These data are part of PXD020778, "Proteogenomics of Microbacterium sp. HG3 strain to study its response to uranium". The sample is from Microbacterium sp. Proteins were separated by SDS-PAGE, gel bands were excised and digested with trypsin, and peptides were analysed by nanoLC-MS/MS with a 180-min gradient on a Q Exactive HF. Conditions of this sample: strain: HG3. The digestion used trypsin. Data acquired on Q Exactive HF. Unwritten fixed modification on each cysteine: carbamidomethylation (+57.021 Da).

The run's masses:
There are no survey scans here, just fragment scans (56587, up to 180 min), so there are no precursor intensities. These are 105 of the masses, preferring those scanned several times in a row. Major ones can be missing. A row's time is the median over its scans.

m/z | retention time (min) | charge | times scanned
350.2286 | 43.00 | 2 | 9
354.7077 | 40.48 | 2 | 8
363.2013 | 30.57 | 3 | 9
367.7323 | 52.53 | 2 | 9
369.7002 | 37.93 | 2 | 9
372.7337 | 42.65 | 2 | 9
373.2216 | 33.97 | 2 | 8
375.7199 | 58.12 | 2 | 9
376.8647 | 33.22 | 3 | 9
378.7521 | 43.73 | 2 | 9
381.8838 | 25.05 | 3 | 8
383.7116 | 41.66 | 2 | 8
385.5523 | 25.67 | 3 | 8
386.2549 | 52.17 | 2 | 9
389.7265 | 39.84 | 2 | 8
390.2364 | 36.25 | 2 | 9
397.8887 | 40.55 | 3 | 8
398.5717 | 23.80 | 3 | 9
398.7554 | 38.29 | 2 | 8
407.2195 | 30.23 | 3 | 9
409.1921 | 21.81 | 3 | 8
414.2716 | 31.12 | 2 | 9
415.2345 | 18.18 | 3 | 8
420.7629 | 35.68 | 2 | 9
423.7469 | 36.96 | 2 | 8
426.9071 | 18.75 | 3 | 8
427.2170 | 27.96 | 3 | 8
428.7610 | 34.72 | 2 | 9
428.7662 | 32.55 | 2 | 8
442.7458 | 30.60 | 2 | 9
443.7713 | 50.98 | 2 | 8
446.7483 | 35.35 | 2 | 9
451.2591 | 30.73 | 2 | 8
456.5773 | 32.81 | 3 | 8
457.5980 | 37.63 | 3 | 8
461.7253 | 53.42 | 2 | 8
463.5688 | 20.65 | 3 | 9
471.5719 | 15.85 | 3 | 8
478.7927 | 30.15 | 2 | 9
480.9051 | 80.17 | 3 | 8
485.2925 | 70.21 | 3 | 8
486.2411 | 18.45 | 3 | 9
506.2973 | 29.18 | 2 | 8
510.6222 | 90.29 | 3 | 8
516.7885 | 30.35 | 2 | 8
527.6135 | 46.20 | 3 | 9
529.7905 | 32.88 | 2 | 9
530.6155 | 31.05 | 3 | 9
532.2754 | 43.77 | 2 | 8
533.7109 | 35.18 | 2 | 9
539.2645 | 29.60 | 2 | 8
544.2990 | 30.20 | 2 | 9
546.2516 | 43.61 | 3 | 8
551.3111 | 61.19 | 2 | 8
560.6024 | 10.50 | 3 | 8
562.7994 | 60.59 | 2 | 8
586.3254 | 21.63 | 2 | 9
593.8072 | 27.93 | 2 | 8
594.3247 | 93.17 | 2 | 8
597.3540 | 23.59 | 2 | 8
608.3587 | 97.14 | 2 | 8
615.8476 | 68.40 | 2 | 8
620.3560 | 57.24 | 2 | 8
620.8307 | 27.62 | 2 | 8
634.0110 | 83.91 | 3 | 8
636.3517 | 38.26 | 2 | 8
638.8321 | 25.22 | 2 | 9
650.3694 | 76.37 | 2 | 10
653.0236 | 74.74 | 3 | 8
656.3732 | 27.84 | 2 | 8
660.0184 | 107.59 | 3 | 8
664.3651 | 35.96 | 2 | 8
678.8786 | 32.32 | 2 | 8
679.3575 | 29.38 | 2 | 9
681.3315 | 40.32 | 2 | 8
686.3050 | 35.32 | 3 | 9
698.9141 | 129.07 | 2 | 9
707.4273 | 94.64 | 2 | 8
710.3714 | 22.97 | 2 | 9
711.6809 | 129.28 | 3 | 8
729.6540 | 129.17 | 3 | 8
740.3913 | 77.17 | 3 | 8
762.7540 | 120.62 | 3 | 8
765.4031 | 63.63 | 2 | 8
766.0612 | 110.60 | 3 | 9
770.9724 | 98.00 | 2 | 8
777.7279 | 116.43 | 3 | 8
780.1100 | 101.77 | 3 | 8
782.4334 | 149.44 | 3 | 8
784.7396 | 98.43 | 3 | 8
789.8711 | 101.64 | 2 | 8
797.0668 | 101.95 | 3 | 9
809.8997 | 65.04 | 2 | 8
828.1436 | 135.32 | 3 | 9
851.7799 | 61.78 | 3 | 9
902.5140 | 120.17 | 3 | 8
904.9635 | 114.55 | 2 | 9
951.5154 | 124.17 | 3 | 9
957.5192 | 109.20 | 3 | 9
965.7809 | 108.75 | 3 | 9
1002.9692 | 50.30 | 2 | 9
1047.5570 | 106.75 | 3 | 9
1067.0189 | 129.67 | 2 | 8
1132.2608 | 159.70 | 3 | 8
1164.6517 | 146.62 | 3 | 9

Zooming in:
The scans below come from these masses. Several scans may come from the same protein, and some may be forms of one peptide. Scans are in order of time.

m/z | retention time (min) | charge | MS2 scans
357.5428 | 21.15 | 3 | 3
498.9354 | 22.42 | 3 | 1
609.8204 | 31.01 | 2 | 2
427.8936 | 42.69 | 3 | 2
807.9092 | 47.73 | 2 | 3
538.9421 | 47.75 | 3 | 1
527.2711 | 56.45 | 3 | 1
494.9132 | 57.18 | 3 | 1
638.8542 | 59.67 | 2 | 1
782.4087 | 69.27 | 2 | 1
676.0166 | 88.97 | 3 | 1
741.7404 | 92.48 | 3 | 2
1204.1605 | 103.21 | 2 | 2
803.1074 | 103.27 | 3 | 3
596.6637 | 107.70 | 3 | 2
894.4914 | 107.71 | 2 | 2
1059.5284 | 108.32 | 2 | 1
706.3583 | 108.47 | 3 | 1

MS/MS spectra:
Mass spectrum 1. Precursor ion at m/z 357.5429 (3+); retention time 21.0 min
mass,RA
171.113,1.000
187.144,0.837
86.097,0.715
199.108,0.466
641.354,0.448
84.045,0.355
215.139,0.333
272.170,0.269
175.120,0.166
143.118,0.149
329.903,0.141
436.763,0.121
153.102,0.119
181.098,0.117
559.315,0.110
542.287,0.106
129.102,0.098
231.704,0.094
Proposed peptide: TPTIVMRPR
How sure: 0.99
Other candidates: none close
Protein: Malate synthase A (aceB, A0ACD4B455, Microbacterium maritypicum)
Ion assignments: imm(L/I) at 86.097, a2 at 171.113, y1 at 175.120, b2-H2O at 181.098, int. TI-CO at 187.144, b2 at 199.108, int. TI at 215.139, y2 at 272.170, y7²⁺ at 436.763, y4-NH3 at 542.287, y4 at 559.315, y5-NH3 at 641.354

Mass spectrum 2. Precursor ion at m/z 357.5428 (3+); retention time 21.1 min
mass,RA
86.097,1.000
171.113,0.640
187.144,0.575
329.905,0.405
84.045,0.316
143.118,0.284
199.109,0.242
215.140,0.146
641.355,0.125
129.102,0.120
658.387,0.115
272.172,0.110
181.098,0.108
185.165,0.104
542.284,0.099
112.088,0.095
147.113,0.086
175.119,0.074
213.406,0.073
Same precursor as scan 1 and at about the same time. Shared peaks include scan 1's b2, y1 and y2.
Proposed peptide: TPTIVMRPR
How sure: 0.98
Other candidates: none close
Protein: Malate synthase A (aceB, A0ACD4B455, Microbacterium maritypicum)
Ion assignments: imm(L/I) at 86.097, imm(R-NH3) at 112.088, a2 at 171.113, y1 at 175.119, b2-H2O at 181.098, int. TI-CO at 187.144, b2 at 199.109, int. TI at 215.140, y2 at 272.172, y4-NH3 at 542.284, y5-NH3 at 641.355, y5 at 658.387

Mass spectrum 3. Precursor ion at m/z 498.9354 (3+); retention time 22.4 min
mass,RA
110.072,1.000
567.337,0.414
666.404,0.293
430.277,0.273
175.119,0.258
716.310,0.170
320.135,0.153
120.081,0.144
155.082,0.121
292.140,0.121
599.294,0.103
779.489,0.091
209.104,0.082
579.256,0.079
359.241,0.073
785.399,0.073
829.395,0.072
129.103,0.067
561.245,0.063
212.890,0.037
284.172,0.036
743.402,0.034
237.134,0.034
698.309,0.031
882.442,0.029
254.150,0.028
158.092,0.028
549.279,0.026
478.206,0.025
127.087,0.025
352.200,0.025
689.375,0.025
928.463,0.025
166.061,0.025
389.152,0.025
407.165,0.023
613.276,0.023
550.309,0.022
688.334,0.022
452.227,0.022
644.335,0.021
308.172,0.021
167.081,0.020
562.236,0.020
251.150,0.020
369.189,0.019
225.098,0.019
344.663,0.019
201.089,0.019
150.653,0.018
Proposed peptide: (pyro)-QAHSATHLVHAALR
How sure: 0.95
Other candidates: (pyro)-QAHSATHLVHAAIR (confidence 0.05)
Protein: Alanine--tRNA ligase (alaS, A0AAD3X4U3, Microbacterium maritypicum)
Ion assignments for the first candidate: imm(H) at 110.072, a2 at 155.082, y1-NH3 at 158.092, y1 at 175.119, int. AH at 209.104, int. HS at 225.098, int. VH at 237.134, int. HL at 251.150, y5²⁺ at 284.172, a3 at 292.140, int. VHA at 308.172, b3 at 320.135, int. THL at 352.200, y3 at 359.241, b4 at 407.165, y4 at 430.277, b5 at 478.206, y5-NH3 at 550.309, b6-H2O at 561.245, y5 at 567.337, b6 at 579.256, y6 at 666.404, b7 at 716.310, y7 at 779.489, b8 at 829.395, b9 at 928.463

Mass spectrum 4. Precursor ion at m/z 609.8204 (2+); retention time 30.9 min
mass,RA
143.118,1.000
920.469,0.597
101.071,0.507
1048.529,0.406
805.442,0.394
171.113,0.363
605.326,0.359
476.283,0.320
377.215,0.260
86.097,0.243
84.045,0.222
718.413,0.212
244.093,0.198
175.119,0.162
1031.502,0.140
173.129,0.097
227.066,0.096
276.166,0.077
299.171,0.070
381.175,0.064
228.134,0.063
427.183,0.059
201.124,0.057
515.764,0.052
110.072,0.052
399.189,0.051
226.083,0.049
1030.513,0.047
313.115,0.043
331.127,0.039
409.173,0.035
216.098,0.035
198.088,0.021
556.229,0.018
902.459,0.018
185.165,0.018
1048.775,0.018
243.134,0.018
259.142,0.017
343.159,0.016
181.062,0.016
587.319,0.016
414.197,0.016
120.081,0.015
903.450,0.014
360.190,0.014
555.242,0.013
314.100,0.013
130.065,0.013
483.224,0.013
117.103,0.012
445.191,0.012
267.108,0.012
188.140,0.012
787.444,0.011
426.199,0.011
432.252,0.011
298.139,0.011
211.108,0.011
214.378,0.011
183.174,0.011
Proposed peptide: AVQDSLEVTTR
How sure: 0.99
Other candidates: none close
Protein: a variant or close relative of Alanine--tRNA ligase (alaS, A0AAD3X4U3, Microbacterium maritypicum)
Ion assignments: imm(E-H2O) at 84.045, imm(L/I) at 86.097, imm(Q) at 101.071, a2 at 143.118, b2 at 171.113, int. SL-CO at 173.129, y1 at 175.119, int. SL at 201.124, int. QD-CO at 216.098, int. VQ at 228.134, int. LE at 243.134, int. QD at 244.093, y2-NH3 at 259.142, y2 at 276.166, b3 at 299.171, int. QDS-H2O at 313.115, int. QDS at 331.127, int. VQD at 343.159, y3-NH3 at 360.190, y3 at 377.215, b4 at 414.197, int. DSLE at 445.191, y4 at 476.283, b5-H2O at 483.224, y9-H2O²⁺ at 515.764, y5-H2O at 587.319, y5 at 605.326, y6 at 718.413, y7 at 805.442, y8-H2O at 902.459, y8-NH3 at 903.450, y8 at 920.469, y9-H2O at 1030.513, y9-NH3 at 1031.502, y9 at 1048.529

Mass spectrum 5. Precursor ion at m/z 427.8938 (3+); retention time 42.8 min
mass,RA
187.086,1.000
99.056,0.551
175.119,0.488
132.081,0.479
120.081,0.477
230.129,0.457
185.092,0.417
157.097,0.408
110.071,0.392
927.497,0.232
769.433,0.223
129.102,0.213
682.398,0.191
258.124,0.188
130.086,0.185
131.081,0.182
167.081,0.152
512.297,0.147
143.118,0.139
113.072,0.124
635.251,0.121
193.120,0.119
Proposed peptide: AWPSASGISHLR
How sure: 0.99
Other candidates: none close
Ion assignments: imm(H) at 110.071, y1 at 175.119, a2 at 230.129, b2 at 258.124, y4 at 512.297, y6 at 682.398, y7 at 769.433, y9 at 927.497

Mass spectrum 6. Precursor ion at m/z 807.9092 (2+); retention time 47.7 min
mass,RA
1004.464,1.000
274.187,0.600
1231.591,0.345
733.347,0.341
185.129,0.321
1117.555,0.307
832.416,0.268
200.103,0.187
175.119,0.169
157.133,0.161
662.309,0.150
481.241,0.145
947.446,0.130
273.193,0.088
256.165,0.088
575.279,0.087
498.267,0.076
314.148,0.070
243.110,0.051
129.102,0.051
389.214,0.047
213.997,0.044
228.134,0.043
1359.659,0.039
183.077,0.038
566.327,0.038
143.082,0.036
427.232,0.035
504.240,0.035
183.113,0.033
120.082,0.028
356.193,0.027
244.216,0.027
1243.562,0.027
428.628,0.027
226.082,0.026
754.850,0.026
Proposed peptide: LAAQNLGDVASADDVR
How sure: 0.99
Other candidates: none close
Protein: Alanine--tRNA ligase (alaS, A0AAD3X4U3, Microbacterium maritypicum)
Ion assignments: int. AA at 143.082, a2 at 157.133, y1 at 175.119, b2 at 185.129, int. AQ at 200.103, int. NL at 228.134, int. QN at 243.110, b3 at 256.165, y2 at 274.187, int. AQN at 314.148, int. QNL at 356.193, y3 at 389.214, int. AQNL at 427.232, b5-NH3 at 481.241, b5 at 498.267, y4 at 504.240, y5 at 575.279, y6 at 662.309, y7 at 733.347, y8 at 832.416, y9 at 947.446, y10 at 1004.464, y11 at 1117.555, y12 at 1231.591, y13 at 1359.659

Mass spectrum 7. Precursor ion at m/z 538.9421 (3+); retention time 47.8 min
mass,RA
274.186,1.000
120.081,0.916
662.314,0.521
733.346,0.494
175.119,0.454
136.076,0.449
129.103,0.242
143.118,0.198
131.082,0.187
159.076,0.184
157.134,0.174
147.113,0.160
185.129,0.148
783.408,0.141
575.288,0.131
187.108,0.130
The same neutral mass as scan 6, in a different charge state and at about the same time. The peaks in common include scan 6's b2, y1, y2, y5, y6 and y7.
Proposed peptide: LAAQNLGDVASADDVR
How sure: 0.90
Other candidates: none close
Protein: Alanine--tRNA ligase (alaS, A0AAD3X4U3, Microbacterium maritypicum)
Ion assignments: int. AS-CO at 131.082, a2 at 157.134, int. AS at 159.076, y1 at 175.119, b2 at 185.129, y2 at 274.186, y5 at 575.288, y6 at 662.314, y7 at 733.346, b8 at 783.408

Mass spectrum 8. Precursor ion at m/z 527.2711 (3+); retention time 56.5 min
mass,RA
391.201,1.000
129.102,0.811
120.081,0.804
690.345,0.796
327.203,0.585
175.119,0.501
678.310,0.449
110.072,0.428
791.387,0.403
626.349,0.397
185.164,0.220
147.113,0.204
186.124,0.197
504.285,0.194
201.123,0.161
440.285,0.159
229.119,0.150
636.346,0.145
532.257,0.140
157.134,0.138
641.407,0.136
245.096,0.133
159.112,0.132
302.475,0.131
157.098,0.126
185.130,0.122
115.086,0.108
Proposed peptide: GKTEFDIVGELPM(ox)K
How sure: 0.99
Other candidates: none close
Protein: Alanine--tRNA ligase (alaS, A0AAD3X4U3, Microbacterium maritypicum)
Ion assignments: imm(F) at 120.081, y1-H2O at 129.102, y1 at 147.113, int. VG at 157.098, b2 at 186.124, int. DI-CO at 201.123, int. DI at 229.119, int. PM(ox) at 245.096, y3-CH4SO at 327.203, y3 at 391.201, y4-CH4SO at 440.285, y4 at 504.285, y6-CH4SO at 626.349, b6 at 678.310, y6 at 690.345, b7 at 791.387

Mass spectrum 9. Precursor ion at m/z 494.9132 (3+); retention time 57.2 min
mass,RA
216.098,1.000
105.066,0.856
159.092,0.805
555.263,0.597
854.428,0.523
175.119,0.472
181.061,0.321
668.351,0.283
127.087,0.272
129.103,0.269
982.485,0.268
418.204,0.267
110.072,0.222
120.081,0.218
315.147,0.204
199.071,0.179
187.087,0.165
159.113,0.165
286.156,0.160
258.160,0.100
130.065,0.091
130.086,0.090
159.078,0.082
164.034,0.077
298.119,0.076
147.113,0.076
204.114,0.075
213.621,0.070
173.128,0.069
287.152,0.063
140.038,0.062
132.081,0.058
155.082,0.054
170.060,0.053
Proposed peptide: SQVWQWIHQDR
How sure: 0.99
Other candidates: none close
Protein: Malate synthase A (aceB, A0ACD4B455, Microbacterium maritypicum)
Ion assignments: imm(H) at 110.072, imm(W) at 159.092, y1 at 175.119, b2-NH3 at 199.071, b2 at 216.098, int. VW-CO at 258.160, int. VW at 286.156, int. WQ-CO at 287.152, int. WQ at 315.147, y3 at 418.204, y4 at 555.263, y5 at 668.351, y6 at 854.428, y7 at 982.485

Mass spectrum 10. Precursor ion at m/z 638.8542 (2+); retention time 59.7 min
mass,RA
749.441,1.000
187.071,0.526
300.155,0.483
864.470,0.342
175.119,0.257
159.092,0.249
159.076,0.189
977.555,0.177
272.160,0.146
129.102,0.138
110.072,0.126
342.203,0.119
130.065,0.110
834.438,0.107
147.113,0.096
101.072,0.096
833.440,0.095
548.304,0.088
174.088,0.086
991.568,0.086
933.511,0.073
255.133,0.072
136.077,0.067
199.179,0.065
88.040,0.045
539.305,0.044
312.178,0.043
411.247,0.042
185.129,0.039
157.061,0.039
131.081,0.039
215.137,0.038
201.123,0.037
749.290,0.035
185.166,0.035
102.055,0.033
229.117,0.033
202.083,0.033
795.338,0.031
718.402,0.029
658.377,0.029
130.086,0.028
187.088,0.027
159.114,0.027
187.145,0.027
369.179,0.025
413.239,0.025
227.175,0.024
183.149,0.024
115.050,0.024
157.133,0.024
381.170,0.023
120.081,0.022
Proposed peptide: DALLDPLQVHR
How sure: 0.99
Other candidates: none close
Protein: ABC transporter ATP-binding protein (MLI01_02770, A0A4Y4B3W7, Microbacterium maritypicum)
Ion assignments: a1 at 88.040, imm(Q) at 101.072, imm(H) at 110.072, int. AL-CO at 157.133, a2 at 159.076, y1 at 175.119, int. AL at 185.129, b2 at 187.071, int. LL-CO at 199.179, int. LD-CO at 201.123, int. LL at 227.175, int. LD at 229.117, a3 at 272.160, b3 at 300.155, y2 at 312.178, int. LLD at 342.203, y3 at 411.247, b4 at 413.239, y4 at 539.305, y6 at 749.441, y7 at 864.470, y8 at 977.555

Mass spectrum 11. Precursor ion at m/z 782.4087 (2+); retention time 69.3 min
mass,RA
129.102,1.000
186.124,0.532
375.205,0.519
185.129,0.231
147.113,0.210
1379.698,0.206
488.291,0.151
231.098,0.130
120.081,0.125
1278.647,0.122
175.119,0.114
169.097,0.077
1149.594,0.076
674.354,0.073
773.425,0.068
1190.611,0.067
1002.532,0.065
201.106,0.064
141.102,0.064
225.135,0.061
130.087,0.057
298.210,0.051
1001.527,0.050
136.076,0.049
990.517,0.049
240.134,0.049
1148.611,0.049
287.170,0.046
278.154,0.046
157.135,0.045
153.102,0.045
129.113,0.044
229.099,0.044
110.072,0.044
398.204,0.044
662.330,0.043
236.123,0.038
Compared with scan 8, this peptide measures about 15.99 Da lighter. The peaks in common include scan 8's b2 and y1. Moved by the same mass: scan 8's y3 to 375.205, y4 to 488.291, y6 to 674.354.
Proposed peptide: GKTEFDIVGELPMK
How sure: 0.99
Other candidates: none close
Protein: Alanine--tRNA ligase (alaS, A0AAD3X4U3, Microbacterium maritypicum)
Ion assignments: imm(F) at 120.081, y1-H2O at 129.102, y1-NH3 at 130.087, y1 at 147.113, b2-NH3 at 169.097, b2 at 186.124, int. PM-CO at 201.106, int. PM at 229.099, int. TE at 231.098, y2 at 278.154, b3 at 287.170, y3 at 375.205, b4-H2O at 398.204, y4 at 488.291, y6 at 674.354, y7 at 773.425, y9 at 1001.527, y10 at 1148.611

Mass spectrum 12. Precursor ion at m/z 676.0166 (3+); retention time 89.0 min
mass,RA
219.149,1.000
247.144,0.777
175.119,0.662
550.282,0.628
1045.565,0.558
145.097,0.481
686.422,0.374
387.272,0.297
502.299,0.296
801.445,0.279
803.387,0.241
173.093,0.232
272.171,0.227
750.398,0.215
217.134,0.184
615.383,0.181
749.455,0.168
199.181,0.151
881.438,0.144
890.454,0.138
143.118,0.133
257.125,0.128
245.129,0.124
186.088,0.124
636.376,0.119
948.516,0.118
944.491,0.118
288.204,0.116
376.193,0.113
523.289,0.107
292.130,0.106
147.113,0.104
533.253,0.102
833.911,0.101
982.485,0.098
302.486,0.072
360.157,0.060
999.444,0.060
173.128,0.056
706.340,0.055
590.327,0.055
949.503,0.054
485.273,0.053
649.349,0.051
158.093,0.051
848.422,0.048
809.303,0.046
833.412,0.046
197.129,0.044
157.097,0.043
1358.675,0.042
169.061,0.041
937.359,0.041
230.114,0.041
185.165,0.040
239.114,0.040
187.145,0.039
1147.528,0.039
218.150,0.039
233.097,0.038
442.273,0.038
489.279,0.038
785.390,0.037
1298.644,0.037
Proposed peptide: FVLPDRSEVTMTVPFMR isolated at M+1
How sure: 0.99
Other candidates: none close
Protein: Malate synthase A (aceB, A0ACD4B455, Microbacterium maritypicum)
Ion assignments: y1-NH3 at 158.093, y1 at 175.119, a2 at 219.149, b2 at 247.144, y4-NH3 at 533.253, y4 at 550.282, y5 at 649.349, y6 at 750.398, y14²⁺ at 833.412, y14²⁺ isotope at 833.911, y7 at 881.438, b8 at 944.491, y8 at 982.485, b12-H2O at 1358.675

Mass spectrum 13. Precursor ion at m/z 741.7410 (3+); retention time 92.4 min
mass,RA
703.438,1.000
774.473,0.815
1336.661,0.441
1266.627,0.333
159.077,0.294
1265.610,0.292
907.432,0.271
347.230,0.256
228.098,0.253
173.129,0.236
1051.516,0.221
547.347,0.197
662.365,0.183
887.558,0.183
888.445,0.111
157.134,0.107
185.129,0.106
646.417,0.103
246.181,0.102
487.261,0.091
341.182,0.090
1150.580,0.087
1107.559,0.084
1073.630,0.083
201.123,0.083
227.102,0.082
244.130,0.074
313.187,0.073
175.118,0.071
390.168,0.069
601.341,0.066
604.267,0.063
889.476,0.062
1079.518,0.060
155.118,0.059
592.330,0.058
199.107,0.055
Proposed peptide: ASSLFRPEYVDALAGVSLTVK
How sure: 0.99
Other candidates: none close
Protein: ABC transporter ATP-binding protein (MLI01_02770, A0A4Y4B3W7, Microbacterium maritypicum)
Ion assignments: int. AL-CO at 157.134, b2 at 159.077, int. SL-CO at 173.129, int. AL at 185.129, int. PE-CO at 199.107, int. SL at 201.123, int. PE at 227.102, b3-H2O at 228.098, int. GVS at 244.130, y2 at 246.181, int. ALAG at 313.187, b4-H2O at 341.182, y3 at 347.230, int. PEY at 390.168, y5 at 547.347, y6 at 646.417, b6 at 662.365, y7 at 703.438, y8 at 774.473, y9 at 887.558, b9 at 1051.516, y11 at 1073.630, b10 at 1150.580, b11 at 1265.610, b12 at 1336.661

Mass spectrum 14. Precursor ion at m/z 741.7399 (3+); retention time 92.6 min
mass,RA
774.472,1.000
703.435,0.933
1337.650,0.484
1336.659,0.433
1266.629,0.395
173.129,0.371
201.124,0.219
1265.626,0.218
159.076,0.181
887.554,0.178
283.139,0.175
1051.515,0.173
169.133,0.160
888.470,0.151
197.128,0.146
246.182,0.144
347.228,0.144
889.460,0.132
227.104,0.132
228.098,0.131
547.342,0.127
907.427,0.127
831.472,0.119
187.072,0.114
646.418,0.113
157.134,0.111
The same precursor as scan 13 and at about the same time. The peaks in common include that scan's b12, y2, y3, y5, y6, y7, y8 and y9.
Proposed peptide: ASSLFRPEYVDALAGVSLTVK
How sure: 0.99
Other candidates: none close
Protein: ABC transporter ATP-binding protein (MLI01_02770, A0A4Y4B3W7, Microbacterium maritypicum)
Ion assignments: b2 at 159.076, int. SL-CO at 173.129, int. DA at 187.072, int. SL at 201.124, int. PE at 227.104, b3-H2O at 228.098, y2 at 246.182, y3 at 347.228, y5 at 547.342, y6 at 646.418, y7 at 703.435, y8 at 774.472, y9 at 887.554, b8 at 888.470, b9 at 1051.515, b11 at 1265.626, b12 at 1336.659

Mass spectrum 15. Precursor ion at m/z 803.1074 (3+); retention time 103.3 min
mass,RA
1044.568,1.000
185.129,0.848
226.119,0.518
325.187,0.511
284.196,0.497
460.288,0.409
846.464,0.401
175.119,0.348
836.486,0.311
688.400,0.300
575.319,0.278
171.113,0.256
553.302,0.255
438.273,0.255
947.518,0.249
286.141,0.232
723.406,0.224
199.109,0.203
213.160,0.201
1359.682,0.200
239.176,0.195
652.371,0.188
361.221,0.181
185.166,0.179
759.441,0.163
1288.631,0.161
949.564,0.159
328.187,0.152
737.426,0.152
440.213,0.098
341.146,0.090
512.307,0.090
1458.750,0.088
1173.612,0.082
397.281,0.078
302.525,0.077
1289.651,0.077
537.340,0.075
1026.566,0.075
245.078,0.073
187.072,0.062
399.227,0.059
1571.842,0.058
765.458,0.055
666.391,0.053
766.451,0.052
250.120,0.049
Proposed peptide: ALVLDPQVIVADEPTSALDVSVR
How sure: 0.99
Other candidates: none close
Protein: ABC transporter ATP-binding protein (MLI01_02770, A0A4Y4B3W7, Microbacterium maritypicum)
Ion assignments: int. VA at 171.113, y1 at 175.119, b2 at 185.129, int. LV-CO at 185.166, int. AD at 187.072, int. PT at 199.109, int. LV at 213.160, int. PQ at 226.119, int. DE at 245.078, b3 at 284.196, int. VAD at 286.141, int. PQV at 325.187, int. VLD at 328.187, int. DPQ at 341.146, y3 at 361.221, b4 at 397.281, int. IVAD at 399.227, int. PQVI at 438.273, int. DPQV at 440.213, y4 at 460.288, b5 at 512.307, int. PQVIV at 537.340, y5 at 575.319, y6 at 688.400, b7 at 737.426, y7 at 759.441, b8 at 836.486, y8 at 846.464, y9 at 947.518, b9 at 949.564, y10-H2O at 1026.566, y10 at 1044.568, y11 at 1173.612, y12 at 1288.631, y13 at 1359.682, y14 at 1458.750, y15 at 1571.842

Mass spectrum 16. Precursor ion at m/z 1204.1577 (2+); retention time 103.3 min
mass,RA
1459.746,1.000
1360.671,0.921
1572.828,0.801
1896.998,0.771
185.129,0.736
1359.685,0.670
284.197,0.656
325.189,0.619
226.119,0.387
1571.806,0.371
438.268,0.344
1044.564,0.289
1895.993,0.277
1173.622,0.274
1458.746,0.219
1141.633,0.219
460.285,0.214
Same neutral mass as scan 15, in a different charge state and at about the same time. Shared peaks include that scan's b2, b3, y4, y10, y11, y13 and y14.
Proposed peptide: ALVLDPQVIVADEPTSALDVSVR
How sure: 0.90
Other candidates: none close
Protein: ABC transporter ATP-binding protein (MLI01_02770, A0A4Y4B3W7, Microbacterium maritypicum)
Ion assignments: b2 at 185.129, int. PQ at 226.119, b3 at 284.197, int. PQV at 325.189, y4 at 460.285, y10 at 1044.564, y11 at 1173.622, y13 at 1359.685, y14 at 1458.746, y15 at 1571.806, y18 at 1895.993

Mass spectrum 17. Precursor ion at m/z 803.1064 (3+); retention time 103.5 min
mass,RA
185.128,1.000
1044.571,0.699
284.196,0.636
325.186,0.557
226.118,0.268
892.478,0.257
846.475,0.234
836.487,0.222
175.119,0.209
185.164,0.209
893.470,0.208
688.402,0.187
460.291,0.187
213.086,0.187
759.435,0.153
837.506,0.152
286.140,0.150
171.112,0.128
The same precursor as scan 15 and at about the same time. Shared peaks include that scan's b3, b8, y1, y4, y6, y7, y8 and y10.
Proposed peptide: ALVLDPQVIVADEPTSALDVSVR
How sure: 0.90
Other candidates: none close
Protein: ABC transporter ATP-binding protein (MLI01_02770, A0A4Y4B3W7, Microbacterium maritypicum)
Ion assignments: int. VA at 171.112, y1 at 175.119, b2 at 185.128, int. DP at 213.086, int. PQ at 226.118, b3 at 284.196, int. VAD at 286.140, int. PQV at 325.186, y4 at 460.291, y6 at 688.402, y7 at 759.435, b8 at 836.487, y8 at 846.475, y10 at 1044.571

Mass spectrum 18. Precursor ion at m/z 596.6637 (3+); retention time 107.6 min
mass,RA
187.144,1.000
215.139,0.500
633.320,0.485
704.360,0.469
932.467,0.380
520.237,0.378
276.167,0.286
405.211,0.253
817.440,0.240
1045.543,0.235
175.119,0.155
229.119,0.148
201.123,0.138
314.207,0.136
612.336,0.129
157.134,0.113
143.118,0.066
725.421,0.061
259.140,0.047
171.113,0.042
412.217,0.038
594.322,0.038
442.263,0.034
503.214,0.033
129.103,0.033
Proposed peptide: TLVAGSTILDLALDETR
How sure: 0.99
Other candidates: none close
Protein: Alanine--tRNA ligase (alaS, A0AAD3X4U3, Microbacterium maritypicum)
Ion assignments: int. VA-CO at 143.118, int. VA at 171.113, y1 at 175.119, a2 at 187.144, int. LD-CO at 201.123, b2 at 215.139, int. LD at 229.119, y2-NH3 at 259.140, y2 at 276.167, b3 at 314.207, y3 at 405.211, b5 at 442.263, y4-NH3 at 503.214, y4 at 520.237, b7-H2O at 612.336, y5 at 633.320, y6 at 704.360, b8-H2O at 725.421, y7 at 817.440, y8 at 932.467, y9 at 1045.543

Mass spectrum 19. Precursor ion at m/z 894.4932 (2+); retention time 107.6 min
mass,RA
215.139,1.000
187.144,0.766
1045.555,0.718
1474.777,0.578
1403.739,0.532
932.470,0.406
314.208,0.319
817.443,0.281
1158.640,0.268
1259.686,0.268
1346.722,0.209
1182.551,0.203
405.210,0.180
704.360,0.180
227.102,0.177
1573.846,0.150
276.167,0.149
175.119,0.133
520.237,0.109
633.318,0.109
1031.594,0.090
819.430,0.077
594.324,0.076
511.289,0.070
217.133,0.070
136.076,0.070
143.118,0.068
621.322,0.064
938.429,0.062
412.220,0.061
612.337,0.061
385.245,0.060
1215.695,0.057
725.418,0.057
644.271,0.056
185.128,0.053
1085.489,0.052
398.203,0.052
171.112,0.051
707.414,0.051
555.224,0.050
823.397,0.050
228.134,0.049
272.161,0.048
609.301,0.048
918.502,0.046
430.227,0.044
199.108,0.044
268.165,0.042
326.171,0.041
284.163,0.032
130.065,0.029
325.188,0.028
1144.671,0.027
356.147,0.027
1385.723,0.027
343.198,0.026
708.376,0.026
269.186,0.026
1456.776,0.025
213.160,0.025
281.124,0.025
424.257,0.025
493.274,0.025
The same neutral mass as scan 18, in a different charge state and at about the same time. The peaks in common include scan 18's y2, y3, y4, y5, y6, y7, y8 and y9.
Proposed peptide: TLVAGSTILDLALDETR
How sure: 0.99
Other candidates: none close
Protein: Alanine--tRNA ligase (alaS, A0AAD3X4U3, Microbacterium maritypicum)
Ion assignments: int. VA-CO at 143.118, int. VA at 171.112, y1 at 175.119, int. LA at 185.128, a2 at 187.144, int. LV at 213.160, b2 at 215.139, int. VAG at 228.134, y2 at 276.167, b3 at 314.208, b4 at 385.245, y3 at 405.210, b5-H2O at 424.257, b6-H2O at 511.289, y4 at 520.237, b7-H2O at 612.337, y5 at 633.318, y6 at 704.360, b8-H2O at 725.418, y7 at 817.443, y8 at 932.470, y9 at 1045.555, y10 at 1158.640, y11 at 1259.686, y12 at 1346.722, y13-H2O at 1385.723, y13 at 1403.739, y14-H2O at 1456.776, y14 at 1474.777, y15 at 1573.846

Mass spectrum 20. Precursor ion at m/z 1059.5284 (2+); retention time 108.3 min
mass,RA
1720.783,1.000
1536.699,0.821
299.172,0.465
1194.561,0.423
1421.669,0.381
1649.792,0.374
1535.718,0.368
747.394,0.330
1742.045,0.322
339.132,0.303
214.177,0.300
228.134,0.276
Proposed peptide: GLGAVAIDDLMEDAATAEISR
How sure: 0.90
Other candidates: none close
Protein: Malate synthase A (aceB, A0ACD4B455, Microbacterium maritypicum) (or a close relative)
Ion assignments: b3 at 228.134, b4 at 299.172, y7 at 747.394, y13 at 1421.669, y14 at 1536.699, y15 at 1649.792, y16 at 1720.783

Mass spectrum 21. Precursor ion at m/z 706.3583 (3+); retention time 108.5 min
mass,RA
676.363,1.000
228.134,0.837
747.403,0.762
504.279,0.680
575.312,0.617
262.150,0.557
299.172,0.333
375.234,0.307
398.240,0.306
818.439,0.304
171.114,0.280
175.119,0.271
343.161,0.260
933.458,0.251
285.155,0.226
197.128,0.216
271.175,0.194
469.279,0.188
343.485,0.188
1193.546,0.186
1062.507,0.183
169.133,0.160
Proposed peptide: GLGAVAIDNLMEDAATAEISR
How sure: 0.99
Other candidates: none close
Protein: Malate synthase A (aceB, A0ACD4B455, Microbacterium maritypicum)
Ion assignments: b2 at 171.114, y1 at 175.119, b3 at 228.134, y2 at 262.150, a4 at 271.175, b4 at 299.172, int. IDN at 343.161, y3 at 375.234, b5 at 398.240, b6 at 469.279, y4 at 504.279, y5 at 575.312, y6 at 676.363, y7 at 747.403, y8 at 818.439, y9 at 933.458, y10 at 1062.507, y11 at 1193.546

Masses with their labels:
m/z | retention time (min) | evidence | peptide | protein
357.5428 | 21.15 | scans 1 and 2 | TPTIVMRPR | aceB
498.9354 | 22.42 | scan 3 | (pyro)-QAHSATHLVHAALR | alaS
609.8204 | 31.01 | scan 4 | AVQDSLEVTTR | a variant or close relative of alaS
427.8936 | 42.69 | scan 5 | AWPSASGISHLR | -
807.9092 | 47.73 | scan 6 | LAAQNLGDVASADDVR | alaS
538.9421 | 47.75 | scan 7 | LAAQNLGDVASADDVR | alaS
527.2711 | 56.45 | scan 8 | GKTEFDIVGELPM(ox)K | alaS
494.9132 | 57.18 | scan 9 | SQVWQWIHQDR | aceB
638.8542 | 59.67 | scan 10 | DALLDPLQVHR | ABC transporter ATP-binding protein (A0A4Y4B3W7)
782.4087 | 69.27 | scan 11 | GKTEFDIVGELPMK | alaS
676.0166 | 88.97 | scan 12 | FVLPDRSEVTMTVPFMR isolated at M+1 | aceB
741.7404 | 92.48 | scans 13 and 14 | ASSLFRPEYVDALAGVSLTVK | ABC transporter ATP-binding protein (A0A4Y4B3W7)
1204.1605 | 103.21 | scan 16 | ALVLDPQVIVADEPTSALDVSVR | ABC transporter ATP-binding protein (A0A4Y4B3W7)
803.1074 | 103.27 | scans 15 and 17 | ALVLDPQVIVADEPTSALDVSVR | ABC transporter ATP-binding protein (A0A4Y4B3W7)
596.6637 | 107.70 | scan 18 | TLVAGSTILDLALDETR | alaS
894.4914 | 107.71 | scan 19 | TLVAGSTILDLALDETR | alaS
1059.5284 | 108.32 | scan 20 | GLGAVAIDDLMEDAATAEISR | aceB (or a close relative)
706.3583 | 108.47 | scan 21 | GLGAVAIDNLMEDAATAEISR | aceB

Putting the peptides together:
- Scans 1, 2, 9, 12, 20 and 21: 5 peptides of Malate synthase A (aceB, A0ACD4B455, Microbacterium maritypicum). These scans cover residues 173-181, 312-328 and 455-486 of its 551 residues. 1 of the peptides could also come from a close relative.
- Scans 3, 4, 6, 7, 8, 11, 18 and 19: 5 peptides of Alanine--tRNA ligase (alaS, A0AAD3X4U3, Microbacterium maritypicum) or of its close relatives.
- Scans 10, 13, 14, 15, 16 and 17: 3 peptides of ABC transporter ATP-binding protein (MLI01_02770, A0A4Y4B3W7, Microbacterium maritypicum). These scans cover residues 19-39, 113-123 and 168-190 of its 266 residues.